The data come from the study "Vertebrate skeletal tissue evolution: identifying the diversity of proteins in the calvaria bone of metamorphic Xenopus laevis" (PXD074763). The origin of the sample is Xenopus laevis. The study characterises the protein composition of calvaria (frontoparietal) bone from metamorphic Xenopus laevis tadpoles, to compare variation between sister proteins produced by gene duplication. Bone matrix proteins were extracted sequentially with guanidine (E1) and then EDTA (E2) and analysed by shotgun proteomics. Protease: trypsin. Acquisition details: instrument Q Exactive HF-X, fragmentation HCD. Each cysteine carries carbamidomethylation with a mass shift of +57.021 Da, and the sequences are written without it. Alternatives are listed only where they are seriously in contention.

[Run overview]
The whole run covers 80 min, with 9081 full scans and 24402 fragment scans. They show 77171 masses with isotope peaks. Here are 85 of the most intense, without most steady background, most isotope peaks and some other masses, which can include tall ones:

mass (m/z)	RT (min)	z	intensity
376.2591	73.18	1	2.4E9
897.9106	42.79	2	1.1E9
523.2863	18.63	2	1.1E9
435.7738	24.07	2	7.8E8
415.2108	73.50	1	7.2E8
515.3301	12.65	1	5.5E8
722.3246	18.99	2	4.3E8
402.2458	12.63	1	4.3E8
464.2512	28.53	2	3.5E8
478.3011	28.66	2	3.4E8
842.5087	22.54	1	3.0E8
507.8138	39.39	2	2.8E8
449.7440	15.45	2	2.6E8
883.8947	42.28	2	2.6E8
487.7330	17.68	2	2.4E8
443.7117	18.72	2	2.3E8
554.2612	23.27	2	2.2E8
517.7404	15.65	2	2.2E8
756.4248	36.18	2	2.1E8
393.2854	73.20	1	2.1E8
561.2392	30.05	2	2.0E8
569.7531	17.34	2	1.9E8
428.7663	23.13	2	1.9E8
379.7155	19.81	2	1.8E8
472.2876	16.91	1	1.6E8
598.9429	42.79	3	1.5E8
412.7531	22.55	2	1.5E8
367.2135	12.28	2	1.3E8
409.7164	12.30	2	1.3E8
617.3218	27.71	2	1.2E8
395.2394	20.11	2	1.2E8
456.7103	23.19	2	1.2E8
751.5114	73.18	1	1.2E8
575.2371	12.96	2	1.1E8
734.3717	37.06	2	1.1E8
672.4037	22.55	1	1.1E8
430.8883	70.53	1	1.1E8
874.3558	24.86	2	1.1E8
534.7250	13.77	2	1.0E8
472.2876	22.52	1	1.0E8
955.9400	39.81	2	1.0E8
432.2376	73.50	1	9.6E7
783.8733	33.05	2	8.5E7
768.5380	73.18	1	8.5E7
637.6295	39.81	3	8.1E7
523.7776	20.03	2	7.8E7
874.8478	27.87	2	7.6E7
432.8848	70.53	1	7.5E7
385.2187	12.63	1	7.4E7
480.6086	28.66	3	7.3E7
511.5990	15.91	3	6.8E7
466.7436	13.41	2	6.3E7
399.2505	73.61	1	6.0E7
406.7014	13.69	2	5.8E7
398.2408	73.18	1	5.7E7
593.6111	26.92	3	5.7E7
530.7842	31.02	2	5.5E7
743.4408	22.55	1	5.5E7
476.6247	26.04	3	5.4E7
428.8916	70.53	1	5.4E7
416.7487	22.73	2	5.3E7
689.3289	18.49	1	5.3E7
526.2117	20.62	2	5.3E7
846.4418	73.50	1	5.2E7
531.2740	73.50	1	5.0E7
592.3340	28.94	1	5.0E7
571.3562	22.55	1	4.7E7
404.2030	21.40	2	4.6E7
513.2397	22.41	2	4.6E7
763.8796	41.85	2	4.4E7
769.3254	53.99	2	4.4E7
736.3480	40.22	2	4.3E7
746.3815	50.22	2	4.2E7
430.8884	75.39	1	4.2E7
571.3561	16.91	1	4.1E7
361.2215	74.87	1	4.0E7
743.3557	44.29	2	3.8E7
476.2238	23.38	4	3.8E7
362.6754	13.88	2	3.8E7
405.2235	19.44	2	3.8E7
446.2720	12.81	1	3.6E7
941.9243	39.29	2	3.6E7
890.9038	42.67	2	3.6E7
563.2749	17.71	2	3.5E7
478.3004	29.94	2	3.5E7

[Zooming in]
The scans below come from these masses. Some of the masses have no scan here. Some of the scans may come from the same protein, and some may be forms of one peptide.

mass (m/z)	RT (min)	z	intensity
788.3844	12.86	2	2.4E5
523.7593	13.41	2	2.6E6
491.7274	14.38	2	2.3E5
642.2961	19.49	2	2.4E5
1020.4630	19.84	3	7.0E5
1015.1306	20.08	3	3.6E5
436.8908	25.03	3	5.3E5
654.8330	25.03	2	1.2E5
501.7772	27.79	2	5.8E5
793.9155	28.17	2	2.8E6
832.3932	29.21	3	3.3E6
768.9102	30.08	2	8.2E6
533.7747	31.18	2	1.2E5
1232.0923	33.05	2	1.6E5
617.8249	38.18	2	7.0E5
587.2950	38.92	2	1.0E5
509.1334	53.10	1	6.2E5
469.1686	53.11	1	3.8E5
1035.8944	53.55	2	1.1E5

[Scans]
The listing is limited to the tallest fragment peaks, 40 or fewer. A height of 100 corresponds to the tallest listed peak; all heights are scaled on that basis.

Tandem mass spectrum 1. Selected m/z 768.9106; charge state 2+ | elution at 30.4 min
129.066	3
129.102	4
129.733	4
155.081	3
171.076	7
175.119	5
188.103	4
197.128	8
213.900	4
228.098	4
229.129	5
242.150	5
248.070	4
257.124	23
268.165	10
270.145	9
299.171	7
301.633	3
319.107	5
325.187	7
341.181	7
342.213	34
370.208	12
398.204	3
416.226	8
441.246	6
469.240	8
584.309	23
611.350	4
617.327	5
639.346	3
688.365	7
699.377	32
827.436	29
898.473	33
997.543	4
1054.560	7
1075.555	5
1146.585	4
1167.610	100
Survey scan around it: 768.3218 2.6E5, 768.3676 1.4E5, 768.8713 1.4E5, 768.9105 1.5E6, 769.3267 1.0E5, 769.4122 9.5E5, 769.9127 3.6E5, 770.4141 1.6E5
Call: GAAGLP(+15.99)GVAGAP(+15.99)GLP(+15.99)GAR
Probability: 75%
Source protein: Collagen type I alpha 2 L homeolog isoform X1 (col1a2.L, A0A1L8FVR5), if the peptide is right
Identified fragments:
129.066	3	b2
129.102	4	unassigned
129.733	4	unassigned
155.081	3	unassigned
171.076	7	int(P(+15.99)G)
175.119	5	y1
188.103	4	unassigned
197.128	8	unassigned
213.900	4	unassigned
228.098	4	unassigned
229.129	5	y2-NH3
242.150	5	int(AGL)
248.070	4	unassigned
257.124	23	b4
268.165	10	unassigned
270.145	9	int(P(+15.99)GV)
299.171	7	int(VAGA)
301.633	3	unassigned
319.107	5	unassigned
325.187	7	unassigned
341.181	7	int(GLP(+15.99)G)
342.213	34	a5
370.208	12	b5
398.204	3	int(P(+15.99)GVAG)
416.226	8	y4
441.246	6	unassigned
469.240	8	int(P(+15.99)GVAGA)
584.309	23	y13 2+
611.350	4	a8
617.327	5	unassigned
639.346	3	b8
688.365	7	unassigned
699.377	32	y7
827.436	29	y9
898.473	33	y10
997.543	4	y11
1054.560	7	y12
1075.555	5	unassigned
1146.585	4	unassigned
1167.610	100	y13

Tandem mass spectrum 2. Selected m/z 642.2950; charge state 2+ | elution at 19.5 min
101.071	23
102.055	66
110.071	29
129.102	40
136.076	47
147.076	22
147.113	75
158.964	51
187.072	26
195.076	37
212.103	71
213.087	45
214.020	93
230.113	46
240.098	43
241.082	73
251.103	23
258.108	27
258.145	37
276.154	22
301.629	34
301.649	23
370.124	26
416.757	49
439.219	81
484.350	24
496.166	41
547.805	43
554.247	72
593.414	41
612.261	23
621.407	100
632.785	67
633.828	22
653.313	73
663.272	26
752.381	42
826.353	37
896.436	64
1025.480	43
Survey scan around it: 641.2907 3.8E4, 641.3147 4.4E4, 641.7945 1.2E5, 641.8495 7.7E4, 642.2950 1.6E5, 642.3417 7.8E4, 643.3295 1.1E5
Call: QEEGSVVDYEK picked at isotope +1
Probability: 99%
Source protein: Annexin A2-A (anxa2-a, P27006)
Identified fragments:
101.071	23	a1
102.055	66	immonium E
110.071	29	unassigned
129.102	40	y1-H2O
136.076	47	immonium Y
147.076	22	unassigned
147.113	75	y1
158.964	51	unassigned
187.072	26	int(EG)
195.076	37	unassigned
212.103	71	unassigned
213.087	45	unassigned
214.020	93	unassigned
230.113	46	a2
240.098	43	b2-H2O
241.082	73	b2-NH3
251.103	23	unassigned
258.108	27	b2
258.145	37	y2-H2O
276.154	22	y2
301.629	34	unassigned
301.649	23	unassigned
370.124	26	b3-NH3
416.757	49	unassigned
439.219	81	y3
484.350	24	unassigned
496.166	41	unassigned
547.805	43	unassigned
554.247	72	y4
593.414	41	unassigned
612.261	23	b6-H2O
621.407	100	unassigned
632.785	67	p-H2O 2+
633.828	22	unassigned
653.313	73	y5
663.272	26	unassigned
752.381	42	y6
826.353	37	b8-H2O
896.436	64	y8
1025.480	43	y9

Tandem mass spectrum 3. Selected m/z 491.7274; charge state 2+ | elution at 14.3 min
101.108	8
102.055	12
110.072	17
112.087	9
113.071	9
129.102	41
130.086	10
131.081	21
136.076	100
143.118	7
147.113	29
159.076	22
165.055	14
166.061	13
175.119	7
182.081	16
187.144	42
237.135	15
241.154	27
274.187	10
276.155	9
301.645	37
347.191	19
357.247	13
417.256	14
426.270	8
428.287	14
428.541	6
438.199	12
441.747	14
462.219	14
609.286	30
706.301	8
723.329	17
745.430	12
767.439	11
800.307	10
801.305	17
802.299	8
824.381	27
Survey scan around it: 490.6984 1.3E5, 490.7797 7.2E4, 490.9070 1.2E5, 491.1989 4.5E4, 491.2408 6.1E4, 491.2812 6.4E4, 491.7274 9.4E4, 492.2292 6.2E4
Call: ASTNFDAEK
Probability: 99%
Source protein: Annexin A2-A (anxa2-a, P27006)
Identified fragments:
101.108	8	immonium K
102.055	12	immonium E
110.072	17	unassigned
112.087	9	unassigned
113.071	9	unassigned
129.102	41	y1-H2O
130.086	10	y1-NH3
131.081	21	a2
136.076	100	unassigned
143.118	7	unassigned
147.113	29	y1
159.076	22	b2
165.055	14	unassigned
166.061	13	unassigned
175.119	7	unassigned
182.081	16	unassigned
187.144	42	unassigned
237.135	15	unassigned
241.154	27	unassigned
274.187	10	unassigned
276.155	9	y2
301.645	37	unassigned
347.191	19	y3
357.247	13	unassigned
417.256	14	unassigned
426.270	8	unassigned
428.287	14	unassigned
428.541	6	unassigned
438.199	12	unassigned
441.747	14	unassigned
462.219	14	y4
609.286	30	y5
706.301	8	y6-NH3
723.329	17	y6
745.430	12	unassigned
767.439	11	unassigned
800.307	10	unassigned
801.305	17	unassigned
802.299	8	unassigned
824.381	27	y7

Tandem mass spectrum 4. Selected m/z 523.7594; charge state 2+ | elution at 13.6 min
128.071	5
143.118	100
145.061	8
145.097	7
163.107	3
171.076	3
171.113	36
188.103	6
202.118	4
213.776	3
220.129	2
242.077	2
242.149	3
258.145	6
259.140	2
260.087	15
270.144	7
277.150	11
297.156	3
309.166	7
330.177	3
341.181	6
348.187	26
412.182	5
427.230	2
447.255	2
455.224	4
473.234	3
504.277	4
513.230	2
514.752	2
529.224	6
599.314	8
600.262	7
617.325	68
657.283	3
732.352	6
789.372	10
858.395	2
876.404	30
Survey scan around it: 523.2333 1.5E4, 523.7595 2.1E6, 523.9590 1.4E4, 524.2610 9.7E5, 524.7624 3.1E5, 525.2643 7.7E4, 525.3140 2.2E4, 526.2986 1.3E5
Call: GLSGDP(+15.99)GVSGGK
Probability: 90%
Source protein: Collagen type I alpha 2 L homeolog isoform X1 (col1a2.L, A0A1L8FVR5)
Identified fragments:
128.071	5	unassigned
143.118	100	a2
145.061	8	int(SG)
145.097	7	unassigned
163.107	3	unassigned
171.076	3	int(P(+15.99)G)
171.113	36	b2
188.103	6	unassigned
202.118	4	unassigned
213.776	3	unassigned
220.129	2	unassigned
242.077	2	int(SGD-H2O)
242.149	3	unassigned
258.145	6	b3
259.140	2	unassigned
260.087	15	int(SGD)
270.144	7	int(P(+15.99)GV)
277.150	11	unassigned
297.156	3	b4-H2O
309.166	7	y7 2+
330.177	3	y4-H2O
341.181	6	unassigned
348.187	26	y4
412.182	5	b5-H2O
427.230	2	unassigned
447.255	2	y5
455.224	4	unassigned
473.234	3	unassigned
504.277	4	y6
513.230	2	unassigned
514.752	2	p-H2O 2+
529.224	6	unassigned
599.314	8	y7-H2O
600.262	7	b7
617.325	68	y7
657.283	3	unassigned
732.352	6	y8
789.372	10	y9
858.395	2	y10-H2O
876.404	30	y10

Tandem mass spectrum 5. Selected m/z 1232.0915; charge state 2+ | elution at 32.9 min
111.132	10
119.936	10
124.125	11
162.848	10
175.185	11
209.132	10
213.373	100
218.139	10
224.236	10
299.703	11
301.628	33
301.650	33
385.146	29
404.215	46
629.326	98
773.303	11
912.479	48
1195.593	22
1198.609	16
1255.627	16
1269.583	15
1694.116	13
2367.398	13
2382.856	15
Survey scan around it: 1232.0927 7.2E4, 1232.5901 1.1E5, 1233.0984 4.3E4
Call: GSDGSGGPTGPAGPIGSAGAP(+15.99)GLP(+15.99)GAP(+15.99)GAK
Probability: 35%
Source protein: Collagen type I alpha 2 L homeolog isoform X1 (col1a2.L, A0A1L8FVR5), if the peptide is right
Identified fragments:
111.132	10	unassigned
119.936	10	unassigned
124.125	11	unassigned
162.848	10	unassigned
175.185	11	unassigned
209.132	10	unassigned
213.373	100	unassigned
218.139	10	unassigned
224.236	10	unassigned
299.703	11	unassigned
301.628	33	unassigned
301.650	33	unassigned
385.146	29	unassigned
404.215	46	unassigned
629.326	98	y7
773.303	11	b10
912.479	48	y10
1195.593	22	unassigned
1198.609	16	y14
1255.627	16	y15
1269.583	15	unassigned
1694.116	13	unassigned
2367.398	13	unassigned
2382.856	15	unassigned

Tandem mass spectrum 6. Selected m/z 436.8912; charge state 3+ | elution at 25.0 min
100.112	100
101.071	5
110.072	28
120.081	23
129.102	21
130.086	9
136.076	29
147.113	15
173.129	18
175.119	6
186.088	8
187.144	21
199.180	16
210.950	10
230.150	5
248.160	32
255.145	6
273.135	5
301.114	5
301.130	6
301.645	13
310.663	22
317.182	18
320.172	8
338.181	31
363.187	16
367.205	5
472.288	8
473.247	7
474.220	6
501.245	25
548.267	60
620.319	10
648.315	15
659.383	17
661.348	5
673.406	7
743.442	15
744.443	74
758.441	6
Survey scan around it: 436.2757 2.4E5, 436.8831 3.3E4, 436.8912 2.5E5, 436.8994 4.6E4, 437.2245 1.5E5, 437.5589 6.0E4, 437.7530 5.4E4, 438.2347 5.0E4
Call: SLHYFIGQDTK
Probability: 99%
Source protein: Annexin A2-A (anxa2-a, P27006) (or a close relative)
Identified fragments:
100.112	100	unassigned
101.071	5	immonium Q
110.072	28	immonium H
120.081	23	immonium F
129.102	21	y1-H2O
130.086	9	y1-NH3
136.076	29	immonium Y
147.113	15	y1
173.129	18	a2
175.119	6	unassigned
186.088	8	int(GQ)
187.144	21	unassigned
199.180	16	unassigned
210.950	10	unassigned
230.150	5	y2-H2O
248.160	32	y2
255.145	6	unassigned
273.135	5	int(HY-CO)
301.114	5	int(GQD)
301.130	6	int(HY)
301.645	13	unassigned
310.663	22	unassigned
317.182	18	unassigned
320.172	8	b3-H2O
338.181	31	b3
363.187	16	y3
367.205	5	unassigned
472.288	8	unassigned
473.247	7	unassigned
474.220	6	y4-NH3
501.245	25	b4
548.267	60	y5
620.319	10	a5
648.315	15	b5
659.383	17	unassigned
661.348	5	y6
673.406	7	unassigned
743.442	15	unassigned
744.443	74	unassigned
758.441	6	unassigned

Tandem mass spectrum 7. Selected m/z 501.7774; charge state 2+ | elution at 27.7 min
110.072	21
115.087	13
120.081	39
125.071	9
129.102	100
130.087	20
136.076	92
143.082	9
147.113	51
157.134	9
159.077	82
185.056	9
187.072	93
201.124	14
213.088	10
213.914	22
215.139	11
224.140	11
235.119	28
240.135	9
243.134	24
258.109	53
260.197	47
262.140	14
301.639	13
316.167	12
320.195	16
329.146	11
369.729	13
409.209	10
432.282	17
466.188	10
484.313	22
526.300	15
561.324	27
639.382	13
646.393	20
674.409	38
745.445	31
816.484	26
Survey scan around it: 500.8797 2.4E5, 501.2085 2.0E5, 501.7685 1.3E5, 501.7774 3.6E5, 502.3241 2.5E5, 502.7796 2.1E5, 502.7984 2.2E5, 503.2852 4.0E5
Call: DAAAIETAIK
Probability: 99%
Source protein: Annexin A2-A (anxa2-a, P27006) (or a close relative)
Identified fragments:
110.072	21	unassigned
115.087	13	int(AA-CO)
120.081	39	unassigned
125.071	9	unassigned
129.102	100	y1-H2O
130.087	20	y1-NH3
136.076	92	unassigned
143.082	9	int(AA)
147.113	51	y1
157.134	9	unassigned
159.077	82	a2
185.056	9	unassigned
187.072	93	b2
201.124	14	unassigned
213.088	10	unassigned
213.914	22	unassigned
215.139	11	int(IE-CO)
224.140	11	unassigned
235.119	28	unassigned
240.135	9	unassigned
243.134	24	int(IE)
258.109	53	b3
260.197	47	y2
262.140	14	unassigned
301.639	13	unassigned
316.167	12	unassigned
320.195	16	unassigned
329.146	11	b4
369.729	13	unassigned
409.209	10	unassigned
432.282	17	y4
466.188	10	unassigned
484.313	22	unassigned
526.300	15	unassigned
561.324	27	y5
639.382	13	unassigned
646.393	20	unassigned
674.409	38	y6
745.445	31	y7
816.484	26	y8

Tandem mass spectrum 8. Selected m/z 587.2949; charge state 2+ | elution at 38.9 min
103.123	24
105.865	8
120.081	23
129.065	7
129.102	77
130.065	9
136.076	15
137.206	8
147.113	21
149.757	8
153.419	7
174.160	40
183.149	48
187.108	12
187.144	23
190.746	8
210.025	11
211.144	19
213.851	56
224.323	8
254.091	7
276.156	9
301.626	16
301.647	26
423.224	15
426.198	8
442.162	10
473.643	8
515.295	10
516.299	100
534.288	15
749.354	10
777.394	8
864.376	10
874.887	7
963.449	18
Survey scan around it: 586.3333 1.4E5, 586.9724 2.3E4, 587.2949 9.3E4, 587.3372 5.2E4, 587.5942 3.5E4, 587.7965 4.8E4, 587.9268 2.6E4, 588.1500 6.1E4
Call: PIVDYYFEK
Probability: 99%
Source protein: Copine-3 (XELAEV_18043955mg, A0A974BXN9)
Identified fragments:
103.123	24	unassigned
105.865	8	unassigned
120.081	23	immonium F
129.065	7	unassigned
129.102	77	y1-H2O
130.065	9	unassigned
136.076	15	immonium Y
137.206	8	unassigned
147.113	21	y1
149.757	8	unassigned
153.419	7	unassigned
174.160	40	unassigned
183.149	48	a2
187.108	12	unassigned
187.144	23	unassigned
190.746	8	unassigned
210.025	11	unassigned
211.144	19	b2
213.851	56	unassigned
224.323	8	unassigned
254.091	7	unassigned
276.156	9	y2
301.626	16	unassigned
301.647	26	unassigned
423.224	15	y3
426.198	8	unassigned
442.162	10	int(DYY)
473.643	8	unassigned
515.295	10	unassigned
516.299	100	unassigned
534.288	15	unassigned
749.354	10	y5
777.394	8	unassigned
864.376	10	y6
874.887	7	unassigned
963.449	18	y7

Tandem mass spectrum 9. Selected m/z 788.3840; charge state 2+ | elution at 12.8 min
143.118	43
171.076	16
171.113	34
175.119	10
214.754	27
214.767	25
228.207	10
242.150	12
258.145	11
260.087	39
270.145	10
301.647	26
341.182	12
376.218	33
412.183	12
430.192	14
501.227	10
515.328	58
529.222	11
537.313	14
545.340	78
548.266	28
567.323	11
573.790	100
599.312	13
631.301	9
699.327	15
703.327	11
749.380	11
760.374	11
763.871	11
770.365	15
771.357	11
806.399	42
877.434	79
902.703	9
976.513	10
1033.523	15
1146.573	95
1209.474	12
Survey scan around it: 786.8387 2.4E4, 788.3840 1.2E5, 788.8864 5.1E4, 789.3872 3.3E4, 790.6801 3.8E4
Compared with scan 4, this peptide measures about 529.25 Da heavier. Recurring here: that scan's b2 and b3. Shifted by that mass, divided by the ion's charge: scan 4's y4 to 877.434 (y10 here), y6 to 1033.523 (y12 here), y7 to 1146.573 (y13 here), y7 2+ to 573.790 (y13 2+ here).
Call: GLSGDP(+15.99)GVSGGKGDTGAK
Probability: 75%
Source protein: Collagen type I alpha 2 L homeolog isoform X1 (col1a2.L, A0A1L8FVR5), if the peptide is right
Identified fragments:
143.118	43	a2
171.076	16	int(P(+15.99)G)
171.113	34	b2
175.119	10	unassigned
214.754	27	unassigned
214.767	25	unassigned
228.207	10	unassigned
242.150	12	unassigned
258.145	11	b3
260.087	39	int(SGD)
270.145	10	int(P(+15.99)GV)
301.647	26	unassigned
341.182	12	unassigned
376.218	33	y4
412.183	12	b5-H2O
430.192	14	b5
501.227	10	unassigned
515.328	58	unassigned
529.222	11	unassigned
537.313	14	unassigned
545.340	78	unassigned
548.266	28	y6
567.323	11	unassigned
573.790	100	y13 2+
599.312	13	unassigned
631.301	9	y14 2+
699.327	15	b8
703.327	11	y16 2+
749.380	11	unassigned
760.374	11	unassigned
763.871	11	unassigned
770.365	15	unassigned
771.357	11	unassigned
806.399	42	unassigned
877.434	79	y10
902.703	9	unassigned
976.513	10	unassigned
1033.523	15	y12
1146.573	95	y13
1209.474	12	unassigned

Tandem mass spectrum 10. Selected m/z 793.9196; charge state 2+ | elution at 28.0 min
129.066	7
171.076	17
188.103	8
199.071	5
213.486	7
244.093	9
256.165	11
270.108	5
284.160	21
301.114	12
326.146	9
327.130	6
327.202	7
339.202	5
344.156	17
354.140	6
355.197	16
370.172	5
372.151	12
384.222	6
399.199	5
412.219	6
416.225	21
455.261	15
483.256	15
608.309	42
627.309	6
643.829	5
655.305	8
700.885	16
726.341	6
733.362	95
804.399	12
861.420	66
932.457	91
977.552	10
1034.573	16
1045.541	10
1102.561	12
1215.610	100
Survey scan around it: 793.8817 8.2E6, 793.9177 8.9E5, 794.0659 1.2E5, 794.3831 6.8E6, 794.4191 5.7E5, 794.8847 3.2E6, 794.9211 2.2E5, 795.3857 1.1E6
Call: GEP(+15.99)GPVGPAGVVGPAGPR
Probability: 35%
Source protein: a variant or close relative of Collagen type I alpha 2 L homeolog isoform X1 (col1a2.L, A0A1L8FVR5), if the peptide is right
Identified fragments:
129.066	7	unassigned
171.076	17	unassigned
188.103	8	unassigned
199.071	5	unassigned
213.486	7	unassigned
244.093	9	unassigned
256.165	11	unassigned
270.108	5	unassigned
284.160	21	unassigned
301.114	12	unassigned
326.146	9	unassigned
327.130	6	unassigned
327.202	7	unassigned
339.202	5	unassigned
344.156	17	unassigned
354.140	6	unassigned
355.197	16	unassigned
370.172	5	unassigned
372.151	12	unassigned
384.222	6	unassigned
399.199	5	unassigned
412.219	6	unassigned
416.225	21	unassigned
455.261	15	unassigned
483.256	15	unassigned
608.309	42	unassigned
627.309	6	unassigned
643.829	5	unassigned
655.305	8	unassigned
700.885	16	y16 2+
726.341	6	unassigned
733.362	95	unassigned
804.399	12	unassigned
861.420	66	unassigned
932.457	91	unassigned
977.552	10	y11
1034.573	16	y12
1045.541	10	unassigned
1102.561	12	unassigned
1215.610	100	unassigned

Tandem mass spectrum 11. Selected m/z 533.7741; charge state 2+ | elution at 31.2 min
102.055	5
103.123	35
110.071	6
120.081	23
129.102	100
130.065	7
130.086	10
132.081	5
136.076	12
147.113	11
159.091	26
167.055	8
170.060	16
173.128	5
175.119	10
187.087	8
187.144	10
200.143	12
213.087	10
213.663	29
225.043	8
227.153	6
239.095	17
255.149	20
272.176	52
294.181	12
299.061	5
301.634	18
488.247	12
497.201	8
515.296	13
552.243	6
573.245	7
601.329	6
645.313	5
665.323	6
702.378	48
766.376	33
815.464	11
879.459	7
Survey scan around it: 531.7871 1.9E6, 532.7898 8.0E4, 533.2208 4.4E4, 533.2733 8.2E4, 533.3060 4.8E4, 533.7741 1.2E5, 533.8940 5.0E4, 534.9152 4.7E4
Call: WITIM(+15.99)TER picked at isotope +1
Probability: 90%
Source protein: Annexin A2-A (anxa2-a, P27006) (or a close relative)
Identified fragments:
102.055	5	immonium E
103.123	35	unassigned
110.071	6	unassigned
120.081	23	unassigned
129.102	100	unassigned
130.065	7	unassigned
130.086	10	unassigned
132.081	5	unassigned
136.076	12	unassigned
147.113	11	unassigned
159.091	26	immonium W
167.055	8	unassigned
170.060	16	unassigned
173.128	5	unassigned
175.119	10	y1
187.087	8	unassigned
187.144	10	unassigned
200.143	12	unassigned
213.087	10	unassigned
213.663	29	unassigned
225.043	8	unassigned
227.153	6	unassigned
239.095	17	unassigned
255.149	20	unassigned
272.176	52	a2
294.181	12	unassigned
299.061	5	unassigned
301.634	18	unassigned
488.247	12	y4-CH4SO
497.201	8	unassigned
515.296	13	unassigned
552.243	6	y4
573.245	7	unassigned
601.329	6	y5-CH4SO
645.313	5	unassigned
665.323	6	y5
702.378	48	y6-CH4SO
766.376	33	y6
815.464	11	y7-CH4SO
879.459	7	y7

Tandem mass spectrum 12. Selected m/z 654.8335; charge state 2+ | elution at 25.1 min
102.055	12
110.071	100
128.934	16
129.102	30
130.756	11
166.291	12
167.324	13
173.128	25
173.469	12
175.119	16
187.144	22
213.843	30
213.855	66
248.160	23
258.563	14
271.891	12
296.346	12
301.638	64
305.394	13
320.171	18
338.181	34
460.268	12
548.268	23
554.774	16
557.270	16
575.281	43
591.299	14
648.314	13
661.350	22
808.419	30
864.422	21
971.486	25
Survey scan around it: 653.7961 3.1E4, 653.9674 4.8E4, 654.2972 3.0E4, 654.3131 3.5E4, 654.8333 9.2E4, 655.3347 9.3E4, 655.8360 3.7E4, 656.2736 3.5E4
The same neutral mass as scan 6, at another charge and at about the same time. Shared peaks include scan 6's b3, b5, y2, y5 and y6.
Call: SLHYFIGQDTK
Probability: 99%
Source protein: Annexin A2-A (anxa2-a, P27006) (or a close relative)
Identified fragments:
102.055	12	unassigned
110.071	100	immonium H
128.934	16	unassigned
129.102	30	y1-H2O
130.756	11	unassigned
166.291	12	unassigned
167.324	13	unassigned
173.128	25	a2
173.469	12	unassigned
175.119	16	unassigned
187.144	22	unassigned
213.843	30	unassigned
213.855	66	unassigned
248.160	23	y2
258.563	14	unassigned
271.891	12	unassigned
296.346	12	unassigned
301.638	64	unassigned
305.394	13	unassigned
320.171	18	b3-H2O
338.181	34	b3
460.268	12	unassigned
548.268	23	y5
554.774	16	y9 2+
557.270	16	unassigned
575.281	43	unassigned
591.299	14	unassigned
648.314	13	b5
661.350	22	y6
808.419	30	y7
864.422	21	unassigned
971.486	25	y8

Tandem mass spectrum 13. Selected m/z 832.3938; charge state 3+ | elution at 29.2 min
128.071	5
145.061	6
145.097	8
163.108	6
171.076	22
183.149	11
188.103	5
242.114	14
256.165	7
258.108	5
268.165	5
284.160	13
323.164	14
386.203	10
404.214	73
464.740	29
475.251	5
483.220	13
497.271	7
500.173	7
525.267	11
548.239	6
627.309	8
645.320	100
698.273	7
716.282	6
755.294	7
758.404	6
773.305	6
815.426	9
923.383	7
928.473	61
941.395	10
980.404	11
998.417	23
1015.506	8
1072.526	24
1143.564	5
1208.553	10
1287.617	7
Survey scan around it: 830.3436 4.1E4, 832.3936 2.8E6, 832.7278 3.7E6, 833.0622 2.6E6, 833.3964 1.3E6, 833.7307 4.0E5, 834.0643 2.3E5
Call: no peptide assigned

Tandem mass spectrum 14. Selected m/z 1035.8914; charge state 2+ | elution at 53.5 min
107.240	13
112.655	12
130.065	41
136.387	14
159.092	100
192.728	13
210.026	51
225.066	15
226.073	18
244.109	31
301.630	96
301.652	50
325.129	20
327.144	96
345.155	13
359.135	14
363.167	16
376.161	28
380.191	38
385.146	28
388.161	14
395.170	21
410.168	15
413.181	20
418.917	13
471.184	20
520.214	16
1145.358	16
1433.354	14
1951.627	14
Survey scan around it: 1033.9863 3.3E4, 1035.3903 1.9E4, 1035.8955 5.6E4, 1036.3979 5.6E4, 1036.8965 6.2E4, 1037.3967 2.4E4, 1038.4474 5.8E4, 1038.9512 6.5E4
Call: none found

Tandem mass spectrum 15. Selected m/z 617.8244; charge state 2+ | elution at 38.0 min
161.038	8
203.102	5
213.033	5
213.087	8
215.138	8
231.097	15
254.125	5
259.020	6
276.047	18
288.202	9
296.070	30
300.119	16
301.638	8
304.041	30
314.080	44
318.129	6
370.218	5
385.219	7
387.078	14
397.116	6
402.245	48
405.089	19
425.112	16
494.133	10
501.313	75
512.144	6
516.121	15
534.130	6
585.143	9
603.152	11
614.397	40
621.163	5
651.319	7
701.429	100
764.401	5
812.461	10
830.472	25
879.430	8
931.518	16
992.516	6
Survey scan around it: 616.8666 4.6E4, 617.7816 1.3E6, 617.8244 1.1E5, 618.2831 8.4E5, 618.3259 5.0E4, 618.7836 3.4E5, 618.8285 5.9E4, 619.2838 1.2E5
Call: ELLDIQNAYR
Probability: 90%
Source protein: Annexin A2-A (anxa2-a, P27006) (or a close relative)
Identified fragments:
161.038	8	unassigned
203.102	5	unassigned
213.033	5	unassigned
213.087	8	unassigned
215.138	8	a2
231.097	15	unassigned
254.125	5	unassigned
259.020	6	unassigned
276.047	18	unassigned
288.202	9	unassigned
296.070	30	unassigned
300.119	16	unassigned
301.638	8	unassigned
304.041	30	unassigned
314.080	44	unassigned
318.129	6	unassigned
370.218	5	unassigned
385.219	7	unassigned
387.078	14	unassigned
397.116	6	unassigned
402.245	48	unassigned
405.089	19	unassigned
425.112	16	unassigned
494.133	10	unassigned
501.313	75	unassigned
512.144	6	unassigned
516.121	15	unassigned
534.130	6	unassigned
585.143	9	unassigned
603.152	11	unassigned
614.397	40	unassigned
621.163	5	unassigned
651.319	7	y5
701.429	100	unassigned
764.401	5	y6
812.461	10	unassigned
830.472	25	unassigned
879.430	8	y7
931.518	16	unassigned
992.516	6	y8

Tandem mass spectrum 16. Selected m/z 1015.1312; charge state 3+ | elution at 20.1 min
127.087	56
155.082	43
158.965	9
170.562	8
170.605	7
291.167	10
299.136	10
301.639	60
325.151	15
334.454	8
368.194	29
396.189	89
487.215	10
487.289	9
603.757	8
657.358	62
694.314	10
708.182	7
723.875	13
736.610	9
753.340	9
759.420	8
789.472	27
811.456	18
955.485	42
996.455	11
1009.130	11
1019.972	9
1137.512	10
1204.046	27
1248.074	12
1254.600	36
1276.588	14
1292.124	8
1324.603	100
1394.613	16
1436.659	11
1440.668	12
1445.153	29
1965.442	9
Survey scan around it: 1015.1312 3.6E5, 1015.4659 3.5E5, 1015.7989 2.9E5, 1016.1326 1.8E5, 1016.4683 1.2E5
Call: GPP(+15.99)GAPGSP(+15.99)GAQGFQGHAGEP(+15.99)GEP(+15.99)GQP(+15.99)GPVGSK
Probability: 35%
Source protein: Collagen type I alpha 2 L homeolog isoform X1 (col1a2.L, A0A1L8FVR5), if the peptide is right
Identified fragments:
127.087	56	a2
155.082	43	b2
158.965	9	unassigned
170.562	8	unassigned
170.605	7	unassigned
291.167	10	y3
299.136	10	int(P(+15.99)GQ)
301.639	60	unassigned
325.151	15	b4
334.454	8	unassigned
368.194	29	a5
396.189	89	b5
487.215	10	unassigned
487.289	9	y5
603.757	8	unassigned
657.358	62	y7
694.314	10	unassigned
708.182	7	unassigned
723.875	13	unassigned
736.610	9	unassigned
753.340	9	unassigned
759.420	8	unassigned
789.472	27	unassigned
811.456	18	unassigned
955.485	42	y10
996.455	11	unassigned
1009.130	11	p-H2O 3+
1019.972	9	unassigned
1137.512	10	unassigned
1204.046	27	y25 2+
1248.074	12	unassigned
1254.600	36	y13
1276.588	14	unassigned
1292.124	8	unassigned
1324.603	100	y28 2+
1394.613	16	unassigned
1436.659	11	y31-NH3 2+
1440.668	12	y15
1445.153	29	y31 2+
1965.442	9	unassigned

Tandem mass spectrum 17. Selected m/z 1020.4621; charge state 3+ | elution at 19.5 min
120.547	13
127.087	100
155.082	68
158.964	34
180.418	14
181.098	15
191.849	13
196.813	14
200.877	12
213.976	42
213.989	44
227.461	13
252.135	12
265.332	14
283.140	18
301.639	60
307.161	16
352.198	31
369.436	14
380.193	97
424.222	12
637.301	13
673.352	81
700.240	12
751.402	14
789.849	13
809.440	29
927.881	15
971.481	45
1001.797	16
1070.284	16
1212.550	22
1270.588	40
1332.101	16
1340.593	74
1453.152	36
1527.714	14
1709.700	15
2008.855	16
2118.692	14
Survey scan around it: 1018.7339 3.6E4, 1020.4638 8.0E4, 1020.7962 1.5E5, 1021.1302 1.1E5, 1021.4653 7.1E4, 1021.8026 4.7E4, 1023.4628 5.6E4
Call: GPPGAP(+15.99)GSP(+15.99)GAQGFQGHAGEP(+15.99)GEP(+15.99)GQP(+15.99)GP(+15.99)VGSK
Probability: 35%
Source protein: Collagen type I alpha 2 L homeolog isoform X1 (col1a2.L, A0A1L8FVR5), if the peptide is right
Identified fragments:
120.547	13	unassigned
127.087	100	a2
155.082	68	b2
158.964	34	unassigned
180.418	14	unassigned
181.098	15	unassigned
191.849	13	unassigned
196.813	14	unassigned
200.877	12	unassigned
213.976	42	unassigned
213.989	44	unassigned
227.461	13	unassigned
252.135	12	b3
265.332	14	unassigned
283.140	18	unassigned
301.639	60	unassigned
307.161	16	unassigned
352.198	31	a5
369.436	14	unassigned
380.193	97	b5
424.222	12	unassigned
637.301	13	b8
673.352	81	y7
700.240	12	unassigned
751.402	14	unassigned
789.849	13	unassigned
809.440	29	unassigned
927.881	15	unassigned
971.481	45	y10
1001.797	16	unassigned
1070.284	16	unassigned
1212.550	22	unassigned
1270.588	40	y13
1332.101	16	y28-NH3 2+
1340.593	74	y28 2+
1453.152	36	y31 2+
1527.714	14	unassigned
1709.700	15	unassigned
2008.855	16	unassigned
2118.692	14	unassigned

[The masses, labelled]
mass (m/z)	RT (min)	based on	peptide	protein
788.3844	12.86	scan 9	GLSGDP(+15.99)GVSGGKGDTGAK (uncertain)	col1a2.L, if the peptide is right
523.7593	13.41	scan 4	GLSGDP(+15.99)GVSGGK	col1a2.L
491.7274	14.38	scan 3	ASTNFDAEK	anxa2-a
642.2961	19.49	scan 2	QEEGSVVDYEK picked at isotope +1	anxa2-a
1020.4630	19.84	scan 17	GPPGAP(+15.99)GSP(+15.99)GAQGFQGHAGEP(+15.99)GEP(+15.99)GQP(+15.99)GP(+15.99)VGSK (only a guess)	col1a2.L, if the peptide is right
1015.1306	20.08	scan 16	GPP(+15.99)GAPGSP(+15.99)GAQGFQGHAGEP(+15.99)GEP(+15.99)GQP(+15.99)GPVGSK (only a guess)	col1a2.L, if the peptide is right
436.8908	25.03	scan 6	SLHYFIGQDTK	anxa2-a (or a close relative)
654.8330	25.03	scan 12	SLHYFIGQDTK	anxa2-a (or a close relative)
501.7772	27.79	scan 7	DAAAIETAIK	anxa2-a (or a close relative)
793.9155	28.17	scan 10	GEP(+15.99)GPVGPAGVVGPAGPR (only a guess)	a variant or close relative of col1a2.L, if the peptide is right
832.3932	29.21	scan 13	no label	-
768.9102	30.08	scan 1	GAAGLP(+15.99)GVAGAP(+15.99)GLP(+15.99)GAR (uncertain)	col1a2.L, if the peptide is right
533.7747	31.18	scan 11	WITIM(+15.99)TER picked at isotope +1	anxa2-a (or a close relative)
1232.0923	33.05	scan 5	GSDGSGGPTGPAGPIGSAGAP(+15.99)GLP(+15.99)GAP(+15.99)GAK (only a guess)	col1a2.L, if the peptide is right
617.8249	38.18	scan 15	ELLDIQNAYR	anxa2-a (or a close relative)
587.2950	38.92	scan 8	PIVDYYFEK	Copine-3 (A0A974BXN9)
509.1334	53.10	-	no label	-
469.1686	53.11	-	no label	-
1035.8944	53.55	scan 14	no label	-

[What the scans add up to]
- Scans 2, 3, 6, 7, 11, 12 and 15: 6 peptides of Annexin A2-A (anxa2-a, P27006). These scans cover residues 30-48, 140-149, 181-191, 214-221 and 315-325 of its 340 residues. 4 of the peptides could also come from a close relative.